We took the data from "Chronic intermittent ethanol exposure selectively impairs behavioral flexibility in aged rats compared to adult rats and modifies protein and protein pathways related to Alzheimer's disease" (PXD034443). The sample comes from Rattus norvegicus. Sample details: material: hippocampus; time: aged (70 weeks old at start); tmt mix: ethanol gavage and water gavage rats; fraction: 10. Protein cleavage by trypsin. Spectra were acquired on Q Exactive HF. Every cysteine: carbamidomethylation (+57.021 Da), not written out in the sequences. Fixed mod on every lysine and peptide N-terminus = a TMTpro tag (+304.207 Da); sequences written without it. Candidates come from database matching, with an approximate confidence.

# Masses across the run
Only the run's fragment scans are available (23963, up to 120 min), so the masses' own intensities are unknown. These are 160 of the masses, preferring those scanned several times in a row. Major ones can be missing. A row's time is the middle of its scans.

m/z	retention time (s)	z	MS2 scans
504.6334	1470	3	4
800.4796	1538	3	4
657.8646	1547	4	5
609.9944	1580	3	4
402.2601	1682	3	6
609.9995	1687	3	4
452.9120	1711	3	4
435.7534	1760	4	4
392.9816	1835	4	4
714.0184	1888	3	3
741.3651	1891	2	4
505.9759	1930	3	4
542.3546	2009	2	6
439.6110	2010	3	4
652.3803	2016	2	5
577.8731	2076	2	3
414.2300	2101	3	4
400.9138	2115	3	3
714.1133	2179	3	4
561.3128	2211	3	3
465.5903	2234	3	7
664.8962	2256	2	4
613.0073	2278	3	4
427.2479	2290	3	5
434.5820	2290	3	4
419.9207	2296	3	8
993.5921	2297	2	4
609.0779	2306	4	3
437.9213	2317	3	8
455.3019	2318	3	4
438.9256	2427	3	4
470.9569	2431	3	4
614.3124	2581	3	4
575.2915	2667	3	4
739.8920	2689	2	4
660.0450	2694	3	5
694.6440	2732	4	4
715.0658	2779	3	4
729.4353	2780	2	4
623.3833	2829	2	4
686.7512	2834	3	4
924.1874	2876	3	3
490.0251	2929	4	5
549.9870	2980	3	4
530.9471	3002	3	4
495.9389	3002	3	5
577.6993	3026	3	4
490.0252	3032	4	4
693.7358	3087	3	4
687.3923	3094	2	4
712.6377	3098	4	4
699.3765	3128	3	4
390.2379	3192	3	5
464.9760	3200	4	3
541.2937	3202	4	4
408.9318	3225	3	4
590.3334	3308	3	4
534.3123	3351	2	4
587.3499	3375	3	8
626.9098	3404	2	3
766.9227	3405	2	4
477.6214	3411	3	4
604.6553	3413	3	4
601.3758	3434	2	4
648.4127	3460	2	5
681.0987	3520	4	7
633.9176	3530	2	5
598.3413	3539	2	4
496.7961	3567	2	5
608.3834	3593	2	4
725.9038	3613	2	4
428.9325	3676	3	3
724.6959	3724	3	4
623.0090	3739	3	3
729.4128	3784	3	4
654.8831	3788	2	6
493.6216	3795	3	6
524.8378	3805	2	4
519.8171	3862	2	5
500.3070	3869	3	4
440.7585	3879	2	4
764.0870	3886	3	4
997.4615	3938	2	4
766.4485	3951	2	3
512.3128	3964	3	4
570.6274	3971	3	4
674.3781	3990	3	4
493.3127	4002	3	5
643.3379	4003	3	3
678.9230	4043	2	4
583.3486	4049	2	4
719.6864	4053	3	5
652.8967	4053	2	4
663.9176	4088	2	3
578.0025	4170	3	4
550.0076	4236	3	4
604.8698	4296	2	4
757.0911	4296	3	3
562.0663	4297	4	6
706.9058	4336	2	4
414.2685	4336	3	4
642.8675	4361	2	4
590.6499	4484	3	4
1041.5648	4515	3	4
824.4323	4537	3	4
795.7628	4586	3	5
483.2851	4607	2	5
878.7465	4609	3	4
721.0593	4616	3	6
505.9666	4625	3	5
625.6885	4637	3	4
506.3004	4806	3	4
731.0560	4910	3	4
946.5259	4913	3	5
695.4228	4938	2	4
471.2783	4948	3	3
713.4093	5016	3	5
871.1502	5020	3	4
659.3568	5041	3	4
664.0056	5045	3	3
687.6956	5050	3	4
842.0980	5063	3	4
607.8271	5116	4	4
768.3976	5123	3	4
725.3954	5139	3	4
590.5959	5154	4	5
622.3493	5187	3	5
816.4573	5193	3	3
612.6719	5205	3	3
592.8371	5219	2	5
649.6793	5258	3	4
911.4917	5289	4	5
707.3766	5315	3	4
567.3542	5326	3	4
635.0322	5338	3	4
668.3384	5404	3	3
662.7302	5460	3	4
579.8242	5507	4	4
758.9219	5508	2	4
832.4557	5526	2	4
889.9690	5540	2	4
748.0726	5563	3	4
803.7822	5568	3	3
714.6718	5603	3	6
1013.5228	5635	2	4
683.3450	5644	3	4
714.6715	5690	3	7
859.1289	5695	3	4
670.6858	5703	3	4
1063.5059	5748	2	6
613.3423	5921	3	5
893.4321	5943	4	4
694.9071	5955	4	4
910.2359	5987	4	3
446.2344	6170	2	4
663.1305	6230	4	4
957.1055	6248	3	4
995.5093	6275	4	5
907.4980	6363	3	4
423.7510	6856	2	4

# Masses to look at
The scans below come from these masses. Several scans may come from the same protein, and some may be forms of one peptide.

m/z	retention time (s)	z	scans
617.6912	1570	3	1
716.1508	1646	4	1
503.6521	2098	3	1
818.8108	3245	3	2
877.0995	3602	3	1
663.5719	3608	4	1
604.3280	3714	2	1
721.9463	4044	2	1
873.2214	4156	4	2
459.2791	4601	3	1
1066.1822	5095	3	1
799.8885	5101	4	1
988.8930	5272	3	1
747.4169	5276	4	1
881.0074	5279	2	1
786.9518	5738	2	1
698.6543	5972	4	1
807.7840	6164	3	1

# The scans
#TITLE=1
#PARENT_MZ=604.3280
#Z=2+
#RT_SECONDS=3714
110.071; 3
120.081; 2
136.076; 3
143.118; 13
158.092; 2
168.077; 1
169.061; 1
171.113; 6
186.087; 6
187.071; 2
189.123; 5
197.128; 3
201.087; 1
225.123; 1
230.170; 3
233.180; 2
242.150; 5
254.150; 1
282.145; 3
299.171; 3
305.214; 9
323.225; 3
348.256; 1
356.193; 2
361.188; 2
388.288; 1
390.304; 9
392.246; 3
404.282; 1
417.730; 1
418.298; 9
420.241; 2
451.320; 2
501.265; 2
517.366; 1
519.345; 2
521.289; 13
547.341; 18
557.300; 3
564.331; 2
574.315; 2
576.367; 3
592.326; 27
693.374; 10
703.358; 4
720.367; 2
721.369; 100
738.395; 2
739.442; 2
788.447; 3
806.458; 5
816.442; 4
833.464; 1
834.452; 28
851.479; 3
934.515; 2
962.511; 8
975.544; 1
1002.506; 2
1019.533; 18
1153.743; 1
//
What each peak is:
| m/z | ion |
|---|---|
| 158.09 | int(QG-CO) |
| 171.11 | y2-H2O |
| 186.09 | int(QG) |
| 189.12 | y2 |
| 201.09 | int(EA) |
| 242.15 | int(LQ) |
| 299.17 | int(LQG) |
| 305.21 | intact tag |
| 356.19 | y4-H2O |
| 392.25 | b1 |
| 521.29 | b2 |
| 564.33 | a3 |
| 574.32 | b3-H2O |
| 592.33 | b3 |
| 693.37 | a4 |
| 703.36 | b4-H2O |
| 721.37 | b4 |
| 806.46 | a5 |
| 816.44 | b5-H2O |
| 834.45 | b5 |
| 934.52 | a6 |
| 962.51 | b6 |
| 1002.51 | b7-NH3 |
| 1019.53 | b7 |
First choice: SEAELQGLG
Certainty: confident, 99%
Other contenders: none found

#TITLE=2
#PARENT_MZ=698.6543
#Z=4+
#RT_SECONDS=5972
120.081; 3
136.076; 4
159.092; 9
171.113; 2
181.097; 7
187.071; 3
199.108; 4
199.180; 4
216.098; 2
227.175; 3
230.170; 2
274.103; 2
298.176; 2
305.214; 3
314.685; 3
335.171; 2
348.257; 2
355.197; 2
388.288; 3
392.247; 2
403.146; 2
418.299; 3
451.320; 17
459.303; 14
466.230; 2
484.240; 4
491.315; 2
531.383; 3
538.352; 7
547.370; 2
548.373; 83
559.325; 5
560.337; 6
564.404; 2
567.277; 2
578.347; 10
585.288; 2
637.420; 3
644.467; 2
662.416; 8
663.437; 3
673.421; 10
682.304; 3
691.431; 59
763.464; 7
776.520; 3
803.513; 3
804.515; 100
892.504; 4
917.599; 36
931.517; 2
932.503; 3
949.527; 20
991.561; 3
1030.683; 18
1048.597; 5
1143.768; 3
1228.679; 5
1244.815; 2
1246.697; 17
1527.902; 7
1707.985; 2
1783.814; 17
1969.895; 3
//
What each peak is:
| m/z | ion |
|---|---|
| 171.11 | int(PT-CO) |
| 181.10 | int(PT-H2O) |
| 187.07 | int(GE) |
| 199.11 | int(PT) |
| 199.18 | int(LI-CO) |
| 216.10 | int(TN) |
| 227.18 | int(LI) |
| 274.10 | int(TDG) |
| 298.18 | int(PTV) |
| 305.21 | intact tag |
| 355.20 | int(PTVG) |
| 392.25 | b1 |
| 403.15 | int(TDGE) |
| 451.32 | y1 |
| 484.24 | int(PTVGE) |
| 491.32 | b2 |
| 548.37 | y2 |
| 560.34 | b3-H2O |
| 578.35 | b3 |
| 585.29 | int(PTVGET) |
| 662.42 | y3 |
| 663.44 | a4 |
| 673.42 | b4-H2O |
| 691.43 | b4 |
| 763.46 | y4 |
| 776.52 | a5 |
| 804.52 | b5 |
| 892.50 | y5 |
| 917.60 | b6 |
| 931.52 | y6-H2O |
| 932.50 | y6-NH3 |
| 949.53 | y6 |
| 1030.68 | b7 |
| 1048.60 | y7 |
| 1143.77 | b8 |
| 1228.68 | y9-H2O |
| 1244.82 | b9 |
| 1246.70 | y9 |
| 1527.90 | b12-H2O |
First choice: SVSLIILLTDGEPTVGETNPK
Certainty: confident, 99%
Other contenders: none found

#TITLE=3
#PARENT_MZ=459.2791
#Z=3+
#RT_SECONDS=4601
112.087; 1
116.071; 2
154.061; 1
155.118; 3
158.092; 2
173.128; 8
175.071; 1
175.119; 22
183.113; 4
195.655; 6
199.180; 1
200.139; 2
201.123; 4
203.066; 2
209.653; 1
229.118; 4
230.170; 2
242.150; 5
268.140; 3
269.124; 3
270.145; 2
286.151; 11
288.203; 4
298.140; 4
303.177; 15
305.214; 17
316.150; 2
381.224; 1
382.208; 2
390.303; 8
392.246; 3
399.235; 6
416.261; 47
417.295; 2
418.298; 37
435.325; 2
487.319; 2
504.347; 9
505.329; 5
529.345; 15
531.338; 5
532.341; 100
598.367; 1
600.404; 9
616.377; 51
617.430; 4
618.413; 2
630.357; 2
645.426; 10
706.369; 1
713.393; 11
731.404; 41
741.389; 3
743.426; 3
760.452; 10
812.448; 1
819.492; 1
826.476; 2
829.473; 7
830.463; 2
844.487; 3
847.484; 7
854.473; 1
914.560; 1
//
What each peak is:
| m/z | ion |
|---|---|
| 112.09 | imm. R-NH3 |
| 158.09 | y1-NH3 |
| 173.13 | int(SI-CO) |
| 175.07 | int(DS-CO) |
| 175.12 | y1 |
| 183.11 | int(SI-H2O) |
| 201.12 | int(SI) |
| 203.07 | int(DS) |
| 229.12 | int(ID) |
| 242.15 | int(IQ) |
| 286.15 | y2-NH3 |
| 298.14 | int(IDS-H2O) |
| 303.18 | y2 |
| 305.21 | intact tag |
| 316.15 | int(IDS) |
| 390.30 | a1 |
| 399.24 | y3-NH3 |
| 416.26 | y3 |
| 418.30 | b1 |
| 504.35 | a2 |
| 529.35 | y4 |
| 532.34 | b2 |
| 598.37 | y5-H2O |
| 616.38 | y5 |
| 617.43 | a3 |
| 645.43 | b3 |
| 713.39 | y6-H2O |
| 731.40 | y6 |
| 743.43 | b4-NH3 |
| 760.45 | b4 |
| 819.49 | a5 |
| 826.48 | y7-H2O |
| 829.47 | b5-H2O |
| 830.46 | b5-NH3 |
| 844.49 | y7 |
| 847.48 | b5 |
First choice: LNIDSIIQR
Certainty: confident, 99%
Other contenders: none found

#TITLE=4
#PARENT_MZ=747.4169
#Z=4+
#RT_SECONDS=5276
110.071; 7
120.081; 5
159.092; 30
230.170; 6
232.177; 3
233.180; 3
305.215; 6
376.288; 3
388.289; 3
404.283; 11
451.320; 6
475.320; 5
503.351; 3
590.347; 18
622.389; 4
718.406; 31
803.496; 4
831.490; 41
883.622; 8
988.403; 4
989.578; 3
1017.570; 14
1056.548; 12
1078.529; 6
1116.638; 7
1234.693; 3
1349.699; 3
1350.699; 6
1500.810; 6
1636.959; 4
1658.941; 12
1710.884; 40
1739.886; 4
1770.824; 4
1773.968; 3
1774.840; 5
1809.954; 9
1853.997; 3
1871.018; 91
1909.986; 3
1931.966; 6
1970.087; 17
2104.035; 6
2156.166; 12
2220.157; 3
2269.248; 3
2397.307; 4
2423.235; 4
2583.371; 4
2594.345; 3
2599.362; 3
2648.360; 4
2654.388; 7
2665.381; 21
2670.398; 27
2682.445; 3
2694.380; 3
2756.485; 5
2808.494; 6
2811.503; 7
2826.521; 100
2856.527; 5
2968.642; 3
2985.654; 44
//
What each peak is:
| m/z | ion |
|---|---|
| 120.08 | imm. F |
| 159.09 | imm. W |
| 305.22 | intact tag |
| 376.29 | a1 |
| 404.28 | b1 |
| 451.32 | y1 |
| 475.32 | b2 |
| 590.35 | b3 |
| 718.41 | b4 |
| 803.50 | a5 |
| 831.49 | b5 |
| 883.62 | y2 |
| 989.58 | a6 |
| 1017.57 | b6 |
| 1116.64 | b7 |
| 1350.70 | b9 |
| 1636.96 | y8 |
| 1773.97 | y9 |
| 1854.00 | y10-NH3 |
| 1871.02 | y10 |
| 1970.09 | y11 |
| 2104.04 | b15 |
| 2156.17 | y12 |
| 2269.25 | y13 |
| 2397.31 | y14 |
| 2583.37 | y16 |
First choice: VADQLWVPDTYFLNDKK + a sodium ion in place of a proton (+21.982 Da) (site open)
Certainty: fairly confident, 90%
Other contenders: none found

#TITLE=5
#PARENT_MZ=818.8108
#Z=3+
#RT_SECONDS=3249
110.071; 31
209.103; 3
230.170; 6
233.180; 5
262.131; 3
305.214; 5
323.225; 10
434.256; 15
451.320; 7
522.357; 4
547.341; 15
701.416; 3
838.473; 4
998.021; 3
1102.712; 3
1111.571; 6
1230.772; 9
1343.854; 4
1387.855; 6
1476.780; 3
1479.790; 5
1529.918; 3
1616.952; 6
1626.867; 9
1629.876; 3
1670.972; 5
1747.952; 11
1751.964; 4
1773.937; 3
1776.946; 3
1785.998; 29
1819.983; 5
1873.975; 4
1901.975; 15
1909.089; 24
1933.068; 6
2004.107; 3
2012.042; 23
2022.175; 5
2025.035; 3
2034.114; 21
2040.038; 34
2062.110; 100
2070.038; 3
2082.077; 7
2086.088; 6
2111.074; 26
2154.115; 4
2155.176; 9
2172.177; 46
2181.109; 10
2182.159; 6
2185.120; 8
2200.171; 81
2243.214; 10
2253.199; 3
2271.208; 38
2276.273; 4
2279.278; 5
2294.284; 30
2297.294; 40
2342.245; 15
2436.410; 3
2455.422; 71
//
What each peak is:
| m/z | ion |
|---|---|
| 305.21 | intact tag |
| 434.26 | b1 |
| 451.32 | y1 |
| 522.36 | y2 |
| 547.34 | b2 |
| 1819.98 | b9 |
| 1933.07 | b10 |
| 2004.11 | b11 |
First choice: ELWEKDQLFIAK with a sodium ion in place of a proton (+21.982 Da); the site is not settled
Certainty: doubtful, 35%
Other contenders: none of these, leaning, 65%

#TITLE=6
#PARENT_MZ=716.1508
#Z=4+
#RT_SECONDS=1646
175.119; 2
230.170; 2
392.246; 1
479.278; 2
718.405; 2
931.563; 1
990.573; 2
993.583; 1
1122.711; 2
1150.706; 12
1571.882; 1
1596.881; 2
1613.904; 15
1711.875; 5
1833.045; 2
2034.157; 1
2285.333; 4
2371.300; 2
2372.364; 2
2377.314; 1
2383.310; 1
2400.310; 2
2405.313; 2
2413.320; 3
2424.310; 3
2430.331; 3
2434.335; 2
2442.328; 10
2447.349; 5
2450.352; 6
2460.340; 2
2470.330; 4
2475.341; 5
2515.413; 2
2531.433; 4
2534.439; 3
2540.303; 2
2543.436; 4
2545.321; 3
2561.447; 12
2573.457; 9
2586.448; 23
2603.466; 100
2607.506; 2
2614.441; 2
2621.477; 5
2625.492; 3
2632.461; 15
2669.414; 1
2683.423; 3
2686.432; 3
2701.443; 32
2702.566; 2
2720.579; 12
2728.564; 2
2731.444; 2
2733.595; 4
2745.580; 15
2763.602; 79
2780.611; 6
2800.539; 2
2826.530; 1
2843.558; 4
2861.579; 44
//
What each peak is:
| m/z | ion |
|---|---|
| 175.12 | y1 |
| 392.25 | b1 |
| 479.28 | b2 |
| 718.41 | b5 |
| 931.56 | y6-H3PO4 |
| 1122.71 | a6 |
| 1150.71 | b6 |
| 1613.90 | y13-H3PO4 |
| 1711.88 | y13 |
| 1833.05 | b13 |
| 2285.33 | y17-H3PO4 |
| 2372.36 | y18-H3PO4 |
| 2383.31 | y17 |
| 2470.33 | y18 |
| 2861.58 | p |
First choice: SSPAAKPGSTPSRPSS(ph)AKR
Certainty: tentative, 40%
Other contenders: SSPAAKPGSTPSRPS(ph)SAKR, tentative, 40%; none of these, doubtful, 20%
Positional isomers that this scan does not fully resolve.

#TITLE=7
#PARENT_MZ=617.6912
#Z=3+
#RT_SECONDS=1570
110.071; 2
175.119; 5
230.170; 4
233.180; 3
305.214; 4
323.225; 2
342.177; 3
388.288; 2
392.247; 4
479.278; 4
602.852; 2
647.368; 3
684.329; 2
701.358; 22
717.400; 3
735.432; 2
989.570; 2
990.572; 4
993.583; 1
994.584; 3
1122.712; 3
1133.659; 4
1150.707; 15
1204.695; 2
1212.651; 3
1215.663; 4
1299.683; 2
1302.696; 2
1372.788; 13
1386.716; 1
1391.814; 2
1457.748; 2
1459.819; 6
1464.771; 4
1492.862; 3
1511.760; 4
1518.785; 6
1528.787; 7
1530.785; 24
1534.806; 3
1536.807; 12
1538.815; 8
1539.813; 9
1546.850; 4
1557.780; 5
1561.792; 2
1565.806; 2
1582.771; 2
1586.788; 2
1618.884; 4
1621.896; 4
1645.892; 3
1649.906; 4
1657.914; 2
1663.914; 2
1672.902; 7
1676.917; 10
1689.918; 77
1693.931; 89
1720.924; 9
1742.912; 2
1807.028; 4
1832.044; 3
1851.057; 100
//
What each peak is:
| m/z | ion |
|---|---|
| 175.12 | y1 |
| 305.21 | intact tag |
| 342.18 | y3-NH3 |
| 392.25 | b1 |
| 479.28 | b2 |
| 602.85 | y9²⁺ |
| 647.37 | b4 |
| 684.33 | y7-NH3 |
| 701.36 | y7 |
| 1122.71 | a6 |
| 1133.66 | y8 |
| 1150.71 | b6 |
| 1204.70 | y9 |
| 1372.79 | y11 |
| 1391.81 | b9 |
| 1459.82 | y12 |
| 1492.86 | b10 |
| 1851.06 | p |
First choice: SSPAAKPGSTPSR
Certainty: confident, 99%
Other contenders: none found

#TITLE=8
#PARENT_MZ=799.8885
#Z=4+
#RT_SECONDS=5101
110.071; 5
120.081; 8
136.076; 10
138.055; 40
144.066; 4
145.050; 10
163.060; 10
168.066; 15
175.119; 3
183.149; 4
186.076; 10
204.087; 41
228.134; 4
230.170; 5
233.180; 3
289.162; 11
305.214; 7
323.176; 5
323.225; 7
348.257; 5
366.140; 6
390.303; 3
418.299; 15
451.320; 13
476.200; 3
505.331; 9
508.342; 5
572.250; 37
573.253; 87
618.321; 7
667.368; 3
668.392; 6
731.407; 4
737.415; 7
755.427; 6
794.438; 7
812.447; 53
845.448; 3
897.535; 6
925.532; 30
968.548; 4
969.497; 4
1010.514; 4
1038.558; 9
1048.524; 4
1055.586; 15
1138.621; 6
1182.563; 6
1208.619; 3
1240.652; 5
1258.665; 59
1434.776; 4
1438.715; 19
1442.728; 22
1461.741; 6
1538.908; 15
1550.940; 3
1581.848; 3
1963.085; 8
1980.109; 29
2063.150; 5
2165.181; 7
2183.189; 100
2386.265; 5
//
What each peak is:
| m/z | ion |
|---|---|
| 136.08 | imm. Y |
| 138.06 | oxonium HexNAc fragment |
| 144.07 | oxonium HexNAc fragment |
| 168.07 | oxonium HexNAc-2H2O |
| 175.12 | y1 |
| 186.08 | oxonium HexNAc-H2O |
| 204.09 | oxonium HexNAc |
| 228.13 | int(LN) |
| 289.16 | y2 |
| 305.21 | intact tag |
| 366.14 | oxonium HexHexNAc |
| 390.30 | a1 |
| 418.30 | b1 |
| 505.33 | b2 |
| 618.32 | y5 |
| 668.39 | b3 |
| 731.41 | y6 |
| 737.42 | b4-H2O |
| 755.43 | b4 |
| 794.44 | b5-H2O |
| 812.45 | b5 |
| 845.45 | y7 |
| 897.54 | a6 |
| 925.53 | b6 |
| 1038.56 | y9-NH3 |
| 1055.59 | y9 |
| 1980.11 | Y0 |
| 2183.19 | Y1 |
| 2386.27 | Y2 |
First choice: LSYSGIPLN(HexNAc2Hex5)LTLDNR
Certainty: fairly confident, 90%
Other contenders: none found

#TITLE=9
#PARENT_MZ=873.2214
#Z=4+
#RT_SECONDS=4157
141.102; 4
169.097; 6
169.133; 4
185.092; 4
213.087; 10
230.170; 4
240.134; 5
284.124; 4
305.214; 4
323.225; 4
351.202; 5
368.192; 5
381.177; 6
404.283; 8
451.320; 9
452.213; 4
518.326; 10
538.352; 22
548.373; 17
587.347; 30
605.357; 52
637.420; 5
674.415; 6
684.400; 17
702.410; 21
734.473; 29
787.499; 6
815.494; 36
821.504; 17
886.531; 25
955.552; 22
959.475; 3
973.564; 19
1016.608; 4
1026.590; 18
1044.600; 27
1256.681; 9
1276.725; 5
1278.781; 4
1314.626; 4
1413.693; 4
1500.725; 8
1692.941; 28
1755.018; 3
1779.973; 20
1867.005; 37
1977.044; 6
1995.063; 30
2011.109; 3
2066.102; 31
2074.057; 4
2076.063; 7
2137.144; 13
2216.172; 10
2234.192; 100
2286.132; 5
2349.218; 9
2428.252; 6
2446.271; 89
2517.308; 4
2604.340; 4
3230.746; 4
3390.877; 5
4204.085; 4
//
What each peak is:
| m/z | ion |
|---|---|
| 141.10 | int(AP-CO) |
| 169.10 | int(AP) |
| 185.09 | int(SP) |
| 213.09 | int(PD) |
| 240.13 | int(PAA) |
| 284.12 | int(APD) |
| 305.21 | intact tag |
| 368.19 | int(PAAQ) |
| 381.18 | int(APDP) |
| 404.28 | b1 |
| 451.32 | y1 |
| 452.21 | int(PDPAA) |
| 518.33 | b2 |
| 538.35 | y2 |
| 587.35 | b3-H2O |
| 605.36 | b3 |
| 637.42 | y3 |
| 674.42 | a4 |
| 684.40 | b4-H2O |
| 702.41 | b4 |
| 734.47 | y4 |
| 787.50 | a5 |
| 815.49 | b5 |
| 821.50 | y5 |
| 886.53 | b6 |
| 955.55 | b7-H2O |
| 973.56 | b7 |
| 1016.61 | a8 |
| 1026.59 | b8-H2O |
| 1044.60 | b8 |
| 1256.68 | b10 |
| 1276.73 | y9 |
| 1692.94 | y12 |
| 1779.97 | y13 |
| 1867.01 | y14 |
| 1977.04 | y15-H2O |
| 1995.06 | y15 |
| 2066.10 | y16 |
| 2137.14 | y17 |
| 2216.17 | y18-H2O |
| 2234.19 | y18 |
| 2349.22 | y19 |
| 2428.25 | y20-H2O |
| 2446.27 | y20 |
| 2517.31 | y21 |
| 2604.34 | y22 |
First choice: VNSPLASAPDPAAQSSPYRPQMVSPVSK
Certainty: confident, 99%
Other contenders: none found

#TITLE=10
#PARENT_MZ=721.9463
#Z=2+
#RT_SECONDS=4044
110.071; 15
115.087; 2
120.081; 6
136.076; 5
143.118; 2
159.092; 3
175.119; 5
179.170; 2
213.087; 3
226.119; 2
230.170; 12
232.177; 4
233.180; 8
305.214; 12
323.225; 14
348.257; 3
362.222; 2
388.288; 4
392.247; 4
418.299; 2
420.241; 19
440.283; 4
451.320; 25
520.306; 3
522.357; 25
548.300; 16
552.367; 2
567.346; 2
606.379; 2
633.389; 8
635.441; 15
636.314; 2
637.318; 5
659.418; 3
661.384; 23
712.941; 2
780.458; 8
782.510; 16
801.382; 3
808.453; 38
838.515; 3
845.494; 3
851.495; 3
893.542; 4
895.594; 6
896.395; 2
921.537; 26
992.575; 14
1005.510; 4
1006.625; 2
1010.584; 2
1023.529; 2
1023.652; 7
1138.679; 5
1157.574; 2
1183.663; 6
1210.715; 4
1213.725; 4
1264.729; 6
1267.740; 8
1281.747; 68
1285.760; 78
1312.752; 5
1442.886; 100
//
What each peak is:
| m/z | ion |
|---|---|
| 120.08 | imm. F |
| 305.21 | intact tag |
| 392.25 | a1 |
| 420.24 | b1 |
| 451.32 | y1 |
| 520.31 | a2 |
| 522.36 | y2 |
| 548.30 | b2 |
| 633.39 | a3 |
| 635.44 | y3 |
| 661.38 | b3 |
| 712.94 | p-H2O²⁺ |
| 780.46 | a4 |
| 782.51 | y4 |
| 808.45 | b4 |
| 893.54 | a5 |
| 895.59 | y5 |
| 921.54 | b5 |
| 992.58 | b6 |
| 1006.63 | y6-NH3 |
| 1023.65 | y6 |
| 1442.89 | p |
First choice: DQLFIAK
Certainty: confident, 99%
Other contenders: none found

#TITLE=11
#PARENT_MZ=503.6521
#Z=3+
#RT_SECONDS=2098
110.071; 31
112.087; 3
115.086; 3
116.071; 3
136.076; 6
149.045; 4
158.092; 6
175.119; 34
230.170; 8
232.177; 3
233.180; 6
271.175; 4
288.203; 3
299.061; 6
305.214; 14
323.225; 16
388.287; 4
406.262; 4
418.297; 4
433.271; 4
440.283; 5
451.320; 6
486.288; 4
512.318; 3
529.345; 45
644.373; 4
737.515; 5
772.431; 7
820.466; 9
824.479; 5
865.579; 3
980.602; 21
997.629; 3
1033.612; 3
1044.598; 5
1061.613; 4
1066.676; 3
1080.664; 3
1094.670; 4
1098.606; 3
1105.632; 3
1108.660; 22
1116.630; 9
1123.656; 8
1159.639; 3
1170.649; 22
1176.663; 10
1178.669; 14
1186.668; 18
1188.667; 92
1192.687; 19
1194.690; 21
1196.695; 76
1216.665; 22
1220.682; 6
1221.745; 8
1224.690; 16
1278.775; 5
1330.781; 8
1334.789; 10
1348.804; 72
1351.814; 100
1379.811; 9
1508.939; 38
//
What each peak is:
| m/z | ion |
|---|---|
| 112.09 | imm. R-NH3 |
| 158.09 | y1-NH3 |
| 175.12 | y1 |
| 271.18 | y2-NH3 |
| 288.20 | y2 |
| 305.21 | intact tag |
| 512.32 | y4-NH3 |
| 529.35 | y4 |
| 644.37 | y5 |
| 737.52 | b1 |
| 772.43 | y6 |
| 865.58 | b2 |
| 980.60 | b3 |
| 1080.66 | a4 |
| 1108.66 | b4 |
| 1221.75 | b5 |
| 1508.94 | p |
First choice: KQDQLLR
Certainty: confident, 99%
Other contenders: none found

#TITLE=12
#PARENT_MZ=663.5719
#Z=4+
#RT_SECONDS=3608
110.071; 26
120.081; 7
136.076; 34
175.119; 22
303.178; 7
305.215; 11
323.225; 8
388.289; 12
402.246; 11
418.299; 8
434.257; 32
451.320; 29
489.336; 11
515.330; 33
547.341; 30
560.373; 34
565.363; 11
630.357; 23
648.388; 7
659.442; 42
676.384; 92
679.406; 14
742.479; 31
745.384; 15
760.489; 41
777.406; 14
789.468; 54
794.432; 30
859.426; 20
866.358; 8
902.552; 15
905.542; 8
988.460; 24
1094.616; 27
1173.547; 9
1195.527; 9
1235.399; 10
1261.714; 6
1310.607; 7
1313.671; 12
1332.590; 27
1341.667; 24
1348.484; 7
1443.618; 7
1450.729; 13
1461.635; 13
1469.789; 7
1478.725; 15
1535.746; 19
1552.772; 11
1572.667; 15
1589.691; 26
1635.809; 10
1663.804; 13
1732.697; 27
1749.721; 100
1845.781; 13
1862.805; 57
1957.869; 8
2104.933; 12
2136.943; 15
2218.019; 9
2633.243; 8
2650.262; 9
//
What each peak is:
| m/z | ion |
|---|---|
| 110.07 | imm. H |
| 175.12 | y1 |
| 303.18 | y2 |
| 305.22 | intact tag |
| 402.25 | y3 |
| 434.26 | b1 |
| 515.33 | y4 |
| 547.34 | b2 |
| 630.36 | y5 |
| 648.39 | a3 |
| 676.38 | b3 |
| 745.38 | y6 |
| 789.47 | b4 |
| 859.43 | y7 |
| 866.36 | y14-H2O²⁺ |
| 902.55 | b5 |
| 988.46 | y8 |
| 1173.55 | y10 |
| 1310.61 | y11 |
| 1313.67 | a8 |
| 1341.67 | b8 |
| 1443.62 | y12-H2O |
| 1450.73 | a9 |
| 1461.64 | y12 |
| 1478.73 | b9 |
| 1535.75 | b10 |
| 1572.67 | y13-NH3 |
| 1589.69 | y13 |
| 1635.81 | a11 |
| 1663.80 | b11 |
| 1732.70 | y14-NH3 |
| 1749.72 | y14 |
| 1845.78 | y15-NH3 |
| 1862.81 | y15 |
| 1957.87 | y16-H2O |
| 2104.93 | y17 |
| 2136.94 | b15 |
| 2218.02 | y18 |
First choice: EIELLCQEHGQENDDLVQR with a sodium ion in place of a proton (+21.982 Da); the site is not settled
Certainty: fairly confident, 90%
Other contenders: none found

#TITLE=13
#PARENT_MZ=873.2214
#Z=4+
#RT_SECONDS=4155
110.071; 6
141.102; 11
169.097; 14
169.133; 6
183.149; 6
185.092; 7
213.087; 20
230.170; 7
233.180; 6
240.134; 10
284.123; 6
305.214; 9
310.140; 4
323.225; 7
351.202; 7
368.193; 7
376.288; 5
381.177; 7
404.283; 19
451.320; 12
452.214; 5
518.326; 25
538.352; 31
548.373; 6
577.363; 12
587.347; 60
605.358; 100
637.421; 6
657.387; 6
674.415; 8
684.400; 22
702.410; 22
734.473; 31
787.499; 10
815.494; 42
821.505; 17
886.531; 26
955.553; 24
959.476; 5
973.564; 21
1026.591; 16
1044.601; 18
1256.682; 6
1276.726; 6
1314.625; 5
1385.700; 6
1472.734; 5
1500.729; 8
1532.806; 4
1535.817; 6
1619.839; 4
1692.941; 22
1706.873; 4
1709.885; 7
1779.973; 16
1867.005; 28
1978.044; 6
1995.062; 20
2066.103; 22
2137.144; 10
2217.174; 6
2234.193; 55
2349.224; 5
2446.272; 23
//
Same precursor as scan 9 and at about the same time. Recurring here: that scan's y13, y14, y15, y16, y17, y18, y19 and y20.
What each peak is:
| m/z | ion |
|---|---|
| 141.10 | int(AP-CO) |
| 169.10 | int(AP) |
| 185.09 | int(SP) |
| 213.09 | int(PD) |
| 240.13 | int(PAA) |
| 284.12 | int(APD) |
| 305.21 | intact tag |
| 310.14 | int(PDP) |
| 368.19 | int(PAAQ) |
| 376.29 | a1 |
| 381.18 | int(APDP) |
| 404.28 | b1 |
| 451.32 | y1 |
| 452.21 | int(PDPAA) |
| 518.33 | b2 |
| 538.35 | y2 |
| 577.36 | a3 |
| 587.35 | b3-H2O |
| 605.36 | b3 |
| 637.42 | y3 |
| 674.42 | a4 |
| 684.40 | b4-H2O |
| 702.41 | b4 |
| 734.47 | y4 |
| 787.50 | a5 |
| 815.49 | b5 |
| 821.51 | y5 |
| 886.53 | b6 |
| 955.55 | b7-H2O |
| 973.56 | b7 |
| 1026.59 | b8-H2O |
| 1044.60 | b8 |
| 1256.68 | b10 |
| 1276.73 | y9 |
| 1692.94 | y12 |
| 1779.97 | y13 |
| 1867.01 | y14 |
| 1978.04 | y15-NH3 |
| 1995.06 | y15 |
| 2066.10 | y16 |
| 2137.14 | y17 |
| 2217.17 | y18-NH3 |
| 2234.19 | y18 |
| 2349.22 | y19 |
| 2446.27 | y20 |
First choice: VNSPLASAPDPAAQSSPYRPQMVSPVSK
Certainty: confident, 99%
Other contenders: none found

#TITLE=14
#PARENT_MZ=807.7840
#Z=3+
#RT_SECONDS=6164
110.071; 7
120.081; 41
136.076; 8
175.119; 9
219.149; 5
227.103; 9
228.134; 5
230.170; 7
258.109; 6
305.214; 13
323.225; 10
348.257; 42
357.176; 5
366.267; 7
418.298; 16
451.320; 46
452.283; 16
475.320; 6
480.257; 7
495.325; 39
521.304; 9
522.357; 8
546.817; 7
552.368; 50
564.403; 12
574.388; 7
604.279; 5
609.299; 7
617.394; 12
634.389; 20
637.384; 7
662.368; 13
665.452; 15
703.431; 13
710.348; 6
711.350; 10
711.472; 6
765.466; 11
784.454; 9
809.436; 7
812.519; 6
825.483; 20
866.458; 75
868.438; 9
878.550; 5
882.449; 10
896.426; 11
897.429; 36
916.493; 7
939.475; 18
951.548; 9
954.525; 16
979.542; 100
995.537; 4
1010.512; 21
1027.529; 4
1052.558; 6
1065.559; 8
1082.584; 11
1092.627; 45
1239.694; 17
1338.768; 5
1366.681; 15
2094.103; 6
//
What each peak is:
| m/z | ion |
|---|---|
| 120.08 | imm. F |
| 228.13 | int(VQ) |
| 258.11 | int(QE) |
| 305.21 | intact tag |
| 357.18 | int(VQE) |
| 418.30 | b1 |
| 451.32 | y1 |
| 552.37 | y2 |
| 662.37 | b3 |
| 665.45 | y3 |
| 809.44 | b4 |
| 825.48 | y4 |
| 866.46 | b5 |
| 951.55 | a6 |
| 954.53 | y5 |
| 979.54 | b6 |
| 1065.56 | y6-NH3 |
| 1082.58 | y6 |
| 1092.63 | b7 |
| 1239.69 | b8 |
| 1338.77 | b9 |
First choice: IEDFGLLFVQECITK via the M+1 peak
Certainty: confident, 99%
Other contenders: none found

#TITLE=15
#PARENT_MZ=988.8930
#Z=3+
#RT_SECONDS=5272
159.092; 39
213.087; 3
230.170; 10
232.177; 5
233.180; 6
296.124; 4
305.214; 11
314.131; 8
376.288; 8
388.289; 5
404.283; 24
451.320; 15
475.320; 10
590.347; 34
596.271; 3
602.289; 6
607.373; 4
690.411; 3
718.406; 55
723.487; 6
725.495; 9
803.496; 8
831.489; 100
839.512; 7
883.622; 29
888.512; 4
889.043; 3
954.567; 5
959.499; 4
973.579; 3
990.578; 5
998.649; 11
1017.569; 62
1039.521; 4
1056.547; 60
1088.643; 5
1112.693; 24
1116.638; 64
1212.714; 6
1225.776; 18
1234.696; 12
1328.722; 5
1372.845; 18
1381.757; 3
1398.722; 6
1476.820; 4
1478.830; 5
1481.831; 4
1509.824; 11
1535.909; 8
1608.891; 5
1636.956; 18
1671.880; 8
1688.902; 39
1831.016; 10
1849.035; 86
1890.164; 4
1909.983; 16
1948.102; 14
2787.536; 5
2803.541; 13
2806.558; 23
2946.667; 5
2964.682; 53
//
Compared with scan 4, the neutral mass is about 21.98 Da lighter. Recurring here: that scan's b3, b4, b5, b6, b7, y1, y2 and y8. Moved by the same mass: scan 4's b9 to 1328.72, y10 to 1849.04, y11 to 1948.10.
What each peak is:
| m/z | ion |
|---|---|
| 159.09 | imm. W |
| 213.09 | int(PD) |
| 305.21 | intact tag |
| 376.29 | a1 |
| 404.28 | b1 |
| 451.32 | y1 |
| 475.32 | b2 |
| 590.35 | b3 |
| 690.41 | a4 |
| 718.41 | b4 |
| 803.50 | a5 |
| 831.49 | b5 |
| 883.62 | y2 |
| 998.65 | y3 |
| 1017.57 | b6 |
| 1088.64 | a7 |
| 1112.69 | y4 |
| 1116.64 | b7 |
| 1225.78 | y5 |
| 1328.72 | b9 |
| 1372.85 | y6 |
| 1535.91 | y7 |
| 1636.96 | y8 |
| 1831.02 | y10-H2O |
| 1849.04 | y10 |
| 1948.10 | y11 |
| 2964.68 | p |
First choice: VADQLWVPDTYFLNDKK
Certainty: confident, 99%
Other contenders: none found

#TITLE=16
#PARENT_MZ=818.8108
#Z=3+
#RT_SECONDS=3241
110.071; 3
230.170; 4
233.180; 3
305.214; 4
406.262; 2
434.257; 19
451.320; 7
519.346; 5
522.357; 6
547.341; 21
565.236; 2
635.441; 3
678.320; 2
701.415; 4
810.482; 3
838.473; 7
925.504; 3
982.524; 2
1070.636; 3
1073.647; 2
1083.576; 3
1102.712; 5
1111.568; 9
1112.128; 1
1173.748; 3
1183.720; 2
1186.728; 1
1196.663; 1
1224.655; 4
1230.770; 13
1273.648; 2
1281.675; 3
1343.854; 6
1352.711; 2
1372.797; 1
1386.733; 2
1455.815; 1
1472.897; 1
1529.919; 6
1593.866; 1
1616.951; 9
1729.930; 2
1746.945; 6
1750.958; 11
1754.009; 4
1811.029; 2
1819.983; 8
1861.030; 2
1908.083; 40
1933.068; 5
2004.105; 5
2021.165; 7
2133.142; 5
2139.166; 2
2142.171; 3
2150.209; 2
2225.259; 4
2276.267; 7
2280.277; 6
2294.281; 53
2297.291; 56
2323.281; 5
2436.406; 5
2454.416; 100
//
What each peak is:
| m/z | ion |
|---|---|
| 305.21 | intact tag |
| 406.26 | a1 |
| 434.26 | b1 |
| 451.32 | y1 |
| 519.35 | a2 |
| 522.36 | y2 |
| 547.34 | b2 |
| 635.44 | y3 |
| 1819.98 | b9 |
| 1908.08 | y10 |
| 1933.07 | b10 |
| 2004.11 | b11 |
| 2021.17 | y11 |
| 2454.42 | p |
First choice: ELWEKDQLFIAK with a sodium ion in place of a proton (+21.982 Da); the site is not settled
Certainty: doubtful, 35%
Other contenders: none of these, leaning, 65%

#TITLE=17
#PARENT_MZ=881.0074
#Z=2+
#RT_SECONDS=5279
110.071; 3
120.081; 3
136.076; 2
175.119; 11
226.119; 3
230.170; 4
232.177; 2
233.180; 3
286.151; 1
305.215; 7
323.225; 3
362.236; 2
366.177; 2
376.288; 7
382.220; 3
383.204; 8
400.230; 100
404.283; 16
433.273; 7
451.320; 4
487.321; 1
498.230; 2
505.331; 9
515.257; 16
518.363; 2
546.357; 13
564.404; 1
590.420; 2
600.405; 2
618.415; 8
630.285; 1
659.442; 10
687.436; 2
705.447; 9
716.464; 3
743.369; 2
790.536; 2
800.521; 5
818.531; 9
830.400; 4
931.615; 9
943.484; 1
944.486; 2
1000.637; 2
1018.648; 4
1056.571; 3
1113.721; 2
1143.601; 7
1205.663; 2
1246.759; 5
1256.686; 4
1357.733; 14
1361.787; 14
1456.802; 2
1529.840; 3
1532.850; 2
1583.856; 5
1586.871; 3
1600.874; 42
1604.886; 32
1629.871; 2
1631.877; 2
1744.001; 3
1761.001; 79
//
What each peak is:
| m/z | ion |
|---|---|
| 175.12 | y1 |
| 226.12 | int(PQ) |
| 286.15 | y2-NH3 |
| 305.22 | intact tag |
| 376.29 | a1 |
| 382.22 | y3-H2O |
| 383.20 | y3-NH3 |
| 400.23 | y3 |
| 404.28 | b1 |
| 487.32 | b2-H2O |
| 498.23 | y4-NH3 |
| 505.33 | b2 |
| 515.26 | y4 |
| 590.42 | a3 |
| 600.41 | b3-H2O |
| 618.42 | b3 |
| 630.29 | y5 |
| 687.44 | b4-H2O |
| 705.45 | b4 |
| 743.37 | y6 |
| 790.54 | a5 |
| 800.52 | b5-H2O |
| 818.53 | b5 |
| 830.40 | y7 |
| 931.62 | b6 |
| 943.48 | y8 |
| 944.49 | y8 13C |
| 1000.64 | b7-H2O |
| 1018.65 | b7 |
| 1056.57 | y9 |
| 1113.72 | b8-H2O |
| 1143.60 | y10 |
| 1246.76 | b9 |
| 1256.69 | y11 |
| 1357.73 | y12 |
| 1361.79 | b10 |
| 1761.00 | p |
First choice: VTISLLSLDDPQR
Certainty: confident, 99%
Other contenders: none found

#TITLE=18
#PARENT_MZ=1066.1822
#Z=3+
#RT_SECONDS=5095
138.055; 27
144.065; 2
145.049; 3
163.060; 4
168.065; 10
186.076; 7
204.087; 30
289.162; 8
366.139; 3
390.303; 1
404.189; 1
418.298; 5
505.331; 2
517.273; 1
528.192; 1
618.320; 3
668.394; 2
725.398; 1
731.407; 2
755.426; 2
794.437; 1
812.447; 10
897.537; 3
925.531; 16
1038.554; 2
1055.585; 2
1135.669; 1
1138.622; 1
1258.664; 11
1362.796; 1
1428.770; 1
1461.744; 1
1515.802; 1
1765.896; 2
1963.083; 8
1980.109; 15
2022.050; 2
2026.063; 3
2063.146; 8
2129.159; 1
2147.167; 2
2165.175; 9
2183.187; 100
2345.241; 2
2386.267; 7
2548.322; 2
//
What each peak is:
| m/z | ion |
|---|---|
| 138.06 | oxonium HexNAc fragment |
| 144.07 | oxonium HexNAc fragment |
| 168.07 | oxonium HexNAc-2H2O |
| 186.08 | oxonium HexNAc-H2O |
| 204.09 | oxonium HexNAc |
| 289.16 | y2 |
| 366.14 | oxonium HexHexNAc |
| 390.30 | a1 |
| 404.19 | y3 |
| 418.30 | b1 |
| 505.33 | b2 |
| 517.27 | y4 |
| 528.19 | oxonium Hex2HexNAc |
| 618.32 | y5 |
| 668.39 | b3 |
| 731.41 | y6 |
| 755.43 | b4 |
| 794.44 | b5-H2O |
| 812.45 | b5 |
| 897.54 | a6 |
| 925.53 | b6 |
| 1038.55 | y9-NH3 |
| 1055.59 | y9 |
| 1135.67 | b8 |
| 1362.80 | b10 |
| 1980.11 | Y0 |
| 2183.19 | Y1 |
| 2386.27 | Y2 |
| 2548.32 | Y3 |
First choice: LSYSGIPLN(HexNAc2Hex5)LTLDNR
Certainty: fairly confident, 90%
Other contenders: none found

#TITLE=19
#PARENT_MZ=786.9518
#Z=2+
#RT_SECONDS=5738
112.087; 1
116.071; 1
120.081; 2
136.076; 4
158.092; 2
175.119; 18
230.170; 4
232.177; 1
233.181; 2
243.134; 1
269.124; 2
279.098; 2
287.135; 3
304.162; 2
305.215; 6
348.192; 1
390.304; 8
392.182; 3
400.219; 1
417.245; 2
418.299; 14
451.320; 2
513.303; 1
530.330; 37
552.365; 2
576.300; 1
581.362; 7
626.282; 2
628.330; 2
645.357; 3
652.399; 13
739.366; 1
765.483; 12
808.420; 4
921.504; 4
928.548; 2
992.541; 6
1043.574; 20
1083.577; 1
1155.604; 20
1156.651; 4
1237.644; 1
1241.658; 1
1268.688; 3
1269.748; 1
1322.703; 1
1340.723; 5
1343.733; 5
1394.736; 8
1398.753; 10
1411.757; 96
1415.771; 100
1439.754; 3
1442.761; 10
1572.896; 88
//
What each peak is:
| m/z | ion |
|---|---|
| 112.09 | imm. R-NH3 |
| 136.08 | imm. Y |
| 158.09 | y1-NH3 |
| 175.12 | y1 |
| 287.14 | y2-NH3 |
| 304.16 | y2 |
| 305.22 | intact tag |
| 348.19 | int(YAI) |
| 390.30 | a1 |
| 392.18 | int(IYD) |
| 400.22 | y3-NH3 |
| 417.25 | y3 |
| 418.30 | b1 |
| 513.30 | y4-NH3 |
| 530.33 | y4 |
| 581.36 | b2 |
| 628.33 | y5-NH3 |
| 645.36 | y5 |
| 652.40 | b3 |
| 765.48 | b4 |
| 808.42 | y6 |
| 921.50 | y7 |
| 928.55 | b5 |
| 992.54 | y8 |
| 1043.57 | b6 |
| 1155.60 | y9 |
| 1156.65 | b7 |
| 1269.75 | b8 |
| 1572.90 | p |
First choice: IYAIYDLIER
Certainty: confident, 99%
Other contenders: none found

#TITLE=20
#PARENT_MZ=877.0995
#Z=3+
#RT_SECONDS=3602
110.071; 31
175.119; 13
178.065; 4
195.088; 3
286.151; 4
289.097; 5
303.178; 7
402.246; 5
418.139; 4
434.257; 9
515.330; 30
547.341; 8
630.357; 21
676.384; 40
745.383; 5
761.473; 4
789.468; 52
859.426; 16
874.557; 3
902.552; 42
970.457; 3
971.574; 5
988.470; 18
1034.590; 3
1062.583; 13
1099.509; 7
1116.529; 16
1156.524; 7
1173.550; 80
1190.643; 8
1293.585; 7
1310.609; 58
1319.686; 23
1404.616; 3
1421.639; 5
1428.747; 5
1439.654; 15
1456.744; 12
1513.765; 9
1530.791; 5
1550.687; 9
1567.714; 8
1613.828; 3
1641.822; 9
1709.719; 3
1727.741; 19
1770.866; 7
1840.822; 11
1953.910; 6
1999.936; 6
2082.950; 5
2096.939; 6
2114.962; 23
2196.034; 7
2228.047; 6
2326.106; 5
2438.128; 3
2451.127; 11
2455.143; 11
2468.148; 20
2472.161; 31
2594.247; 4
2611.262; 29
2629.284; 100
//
Relative to scan 12, this peptide measures about 21.98 Da lighter. The peaks in common include that scan's y3, y4, y5, y6, y7, y8, y10 and y11. Moved by the same mass: scan 12's b8 to 1319.69, b9 to 1456.74, b10 to 1513.77, b11 to 1641.82, b15 to 2114.96.
What each peak is:
| m/z | ion |
|---|---|
| 110.07 | imm. H |
| 175.12 | y1 |
| 195.09 | int(HG) |
| 286.15 | y2-NH3 |
| 289.10 | int(CQ) |
| 303.18 | y2 |
| 402.25 | y3 |
| 418.14 | int(CQE) |
| 434.26 | b1 |
| 515.33 | y4 |
| 547.34 | b2 |
| 630.36 | y5 |
| 676.38 | b3 |
| 745.38 | y6 |
| 761.47 | a4 |
| 789.47 | b4 |
| 859.43 | y7 |
| 874.56 | a5 |
| 902.55 | b5 |
| 970.46 | y8-H2O |
| 988.47 | y8 |
| 1034.59 | a6 |
| 1062.58 | b6 |
| 1099.51 | y9-NH3 |
| 1116.53 | y9 |
| 1156.52 | y10-NH3 |
| 1173.55 | y10 |
| 1190.64 | b7 |
| 1293.59 | y11-NH3 |
| 1310.61 | y11 |
| 1319.69 | b8 |
| 1421.64 | y12-H2O |
| 1428.75 | a9 |
| 1439.65 | y12 |
| 1456.74 | b9 |
| 1513.77 | b10 |
| 1550.69 | y13-NH3 |
| 1567.71 | y13 |
| 1613.83 | a11 |
| 1641.82 | b11 |
| 1709.72 | y14-H2O |
| 1727.74 | y14 |
| 1770.87 | b12 |
| 1840.82 | y15 |
| 1953.91 | y16 |
| 1999.94 | b14 |
| 2082.95 | y17 |
| 2096.94 | b15-H2O |
| 2114.96 | b15 |
| 2196.03 | y18 |
| 2228.05 | b16 |
| 2438.13 | b18-NH3 |
| 2629.28 | p |
First choice: EIELLCQEHGQENDDLVQR
Certainty: confident, 99%
Other contenders: none found

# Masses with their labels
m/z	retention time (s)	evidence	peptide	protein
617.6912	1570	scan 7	SSPAAKPGSTPSR	Mapre2
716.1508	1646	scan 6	SSPAAKPGSTPSRPSS(ph)AKR (only a guess)	Mapre2, if the peptide is right
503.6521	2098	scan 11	KQDQLLR	Inpp5k
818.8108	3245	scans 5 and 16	ELWEKDQLFIAK and a sodium ion in place of a proton (+21.982 Da), position not fixed by the fragments (only a guess)	Inpp5k, if the peptide is right
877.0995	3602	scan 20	EIELLCQEHGQENDDLVQR	Mapre2
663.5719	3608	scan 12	EIELLCQEHGQENDDLVQR plus a sodium ion in place of a proton (+21.982 Da), site not determined	Mapre2
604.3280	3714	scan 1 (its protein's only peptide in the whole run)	SEAELQGLG	Sh2d5 (rests on one peptide)
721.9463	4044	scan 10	DQLFIAK	Inpp5k
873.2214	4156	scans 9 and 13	VNSPLASAPDPAAQSSPYRPQMVSPVSK	Tmed8
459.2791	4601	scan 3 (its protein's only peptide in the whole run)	LNIDSIIQR	Ppp1cc (rests on one peptide)
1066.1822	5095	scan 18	LSYSGIPLN(HexNAc2Hex5)LTLDNR	Gabrb1
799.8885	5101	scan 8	LSYSGIPLN(HexNAc2Hex5)LTLDNR	Gabrb1
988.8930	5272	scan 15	VADQLWVPDTYFLNDKK	Gabrb1 (or a close relative)
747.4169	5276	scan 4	VADQLWVPDTYFLNDKK + a sodium ion in place of a proton (+21.982 Da) (site open)	Gabrb1 (or a close relative)
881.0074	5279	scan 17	VTISLLSLDDPQR	Itih4
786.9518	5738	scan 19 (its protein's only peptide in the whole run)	IYAIYDLIER	Agap3 (rests on one peptide)
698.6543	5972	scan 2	SVSLIILLTDGEPTVGETNPK	Itih4
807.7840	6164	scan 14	IEDFGLLFVQECITK via the M+1 peak	Inpp5k

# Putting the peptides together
- Scans 2 and 17: 2 peptides of Inter alpha-trypsin inhibitor, heavy chain 4 (Itih4, F7EYF5). These scans cover residues 376-396 and 852-864 of its 933 residues.
- Scans 4, 8, 15 and 18: 2 peptides of Gamma-aminobutyric acid receptor subunit beta-1 (Gabrb1, P15431). These scans cover residues 97-128 of its 474 residues. 1 of the peptides could also come from a close relative.
- Scans 7, 12 and 20: 2 peptides of Microtubule-associated protein RP/EB family member 2 (Mapre2, Q3B8Q0). These scans cover residues 207-219 and 273-291 of its 326 residues. Scan 6 may belong here too.
- Scans 10, 11 and 14: 3 peptides of Inositol polyphosphate 5-phosphatase K (Inpp5k, Q5XIU8). These scans cover residues 200-214 and 224-237 of its 446 residues. Scans 5 and 16 may belong here too.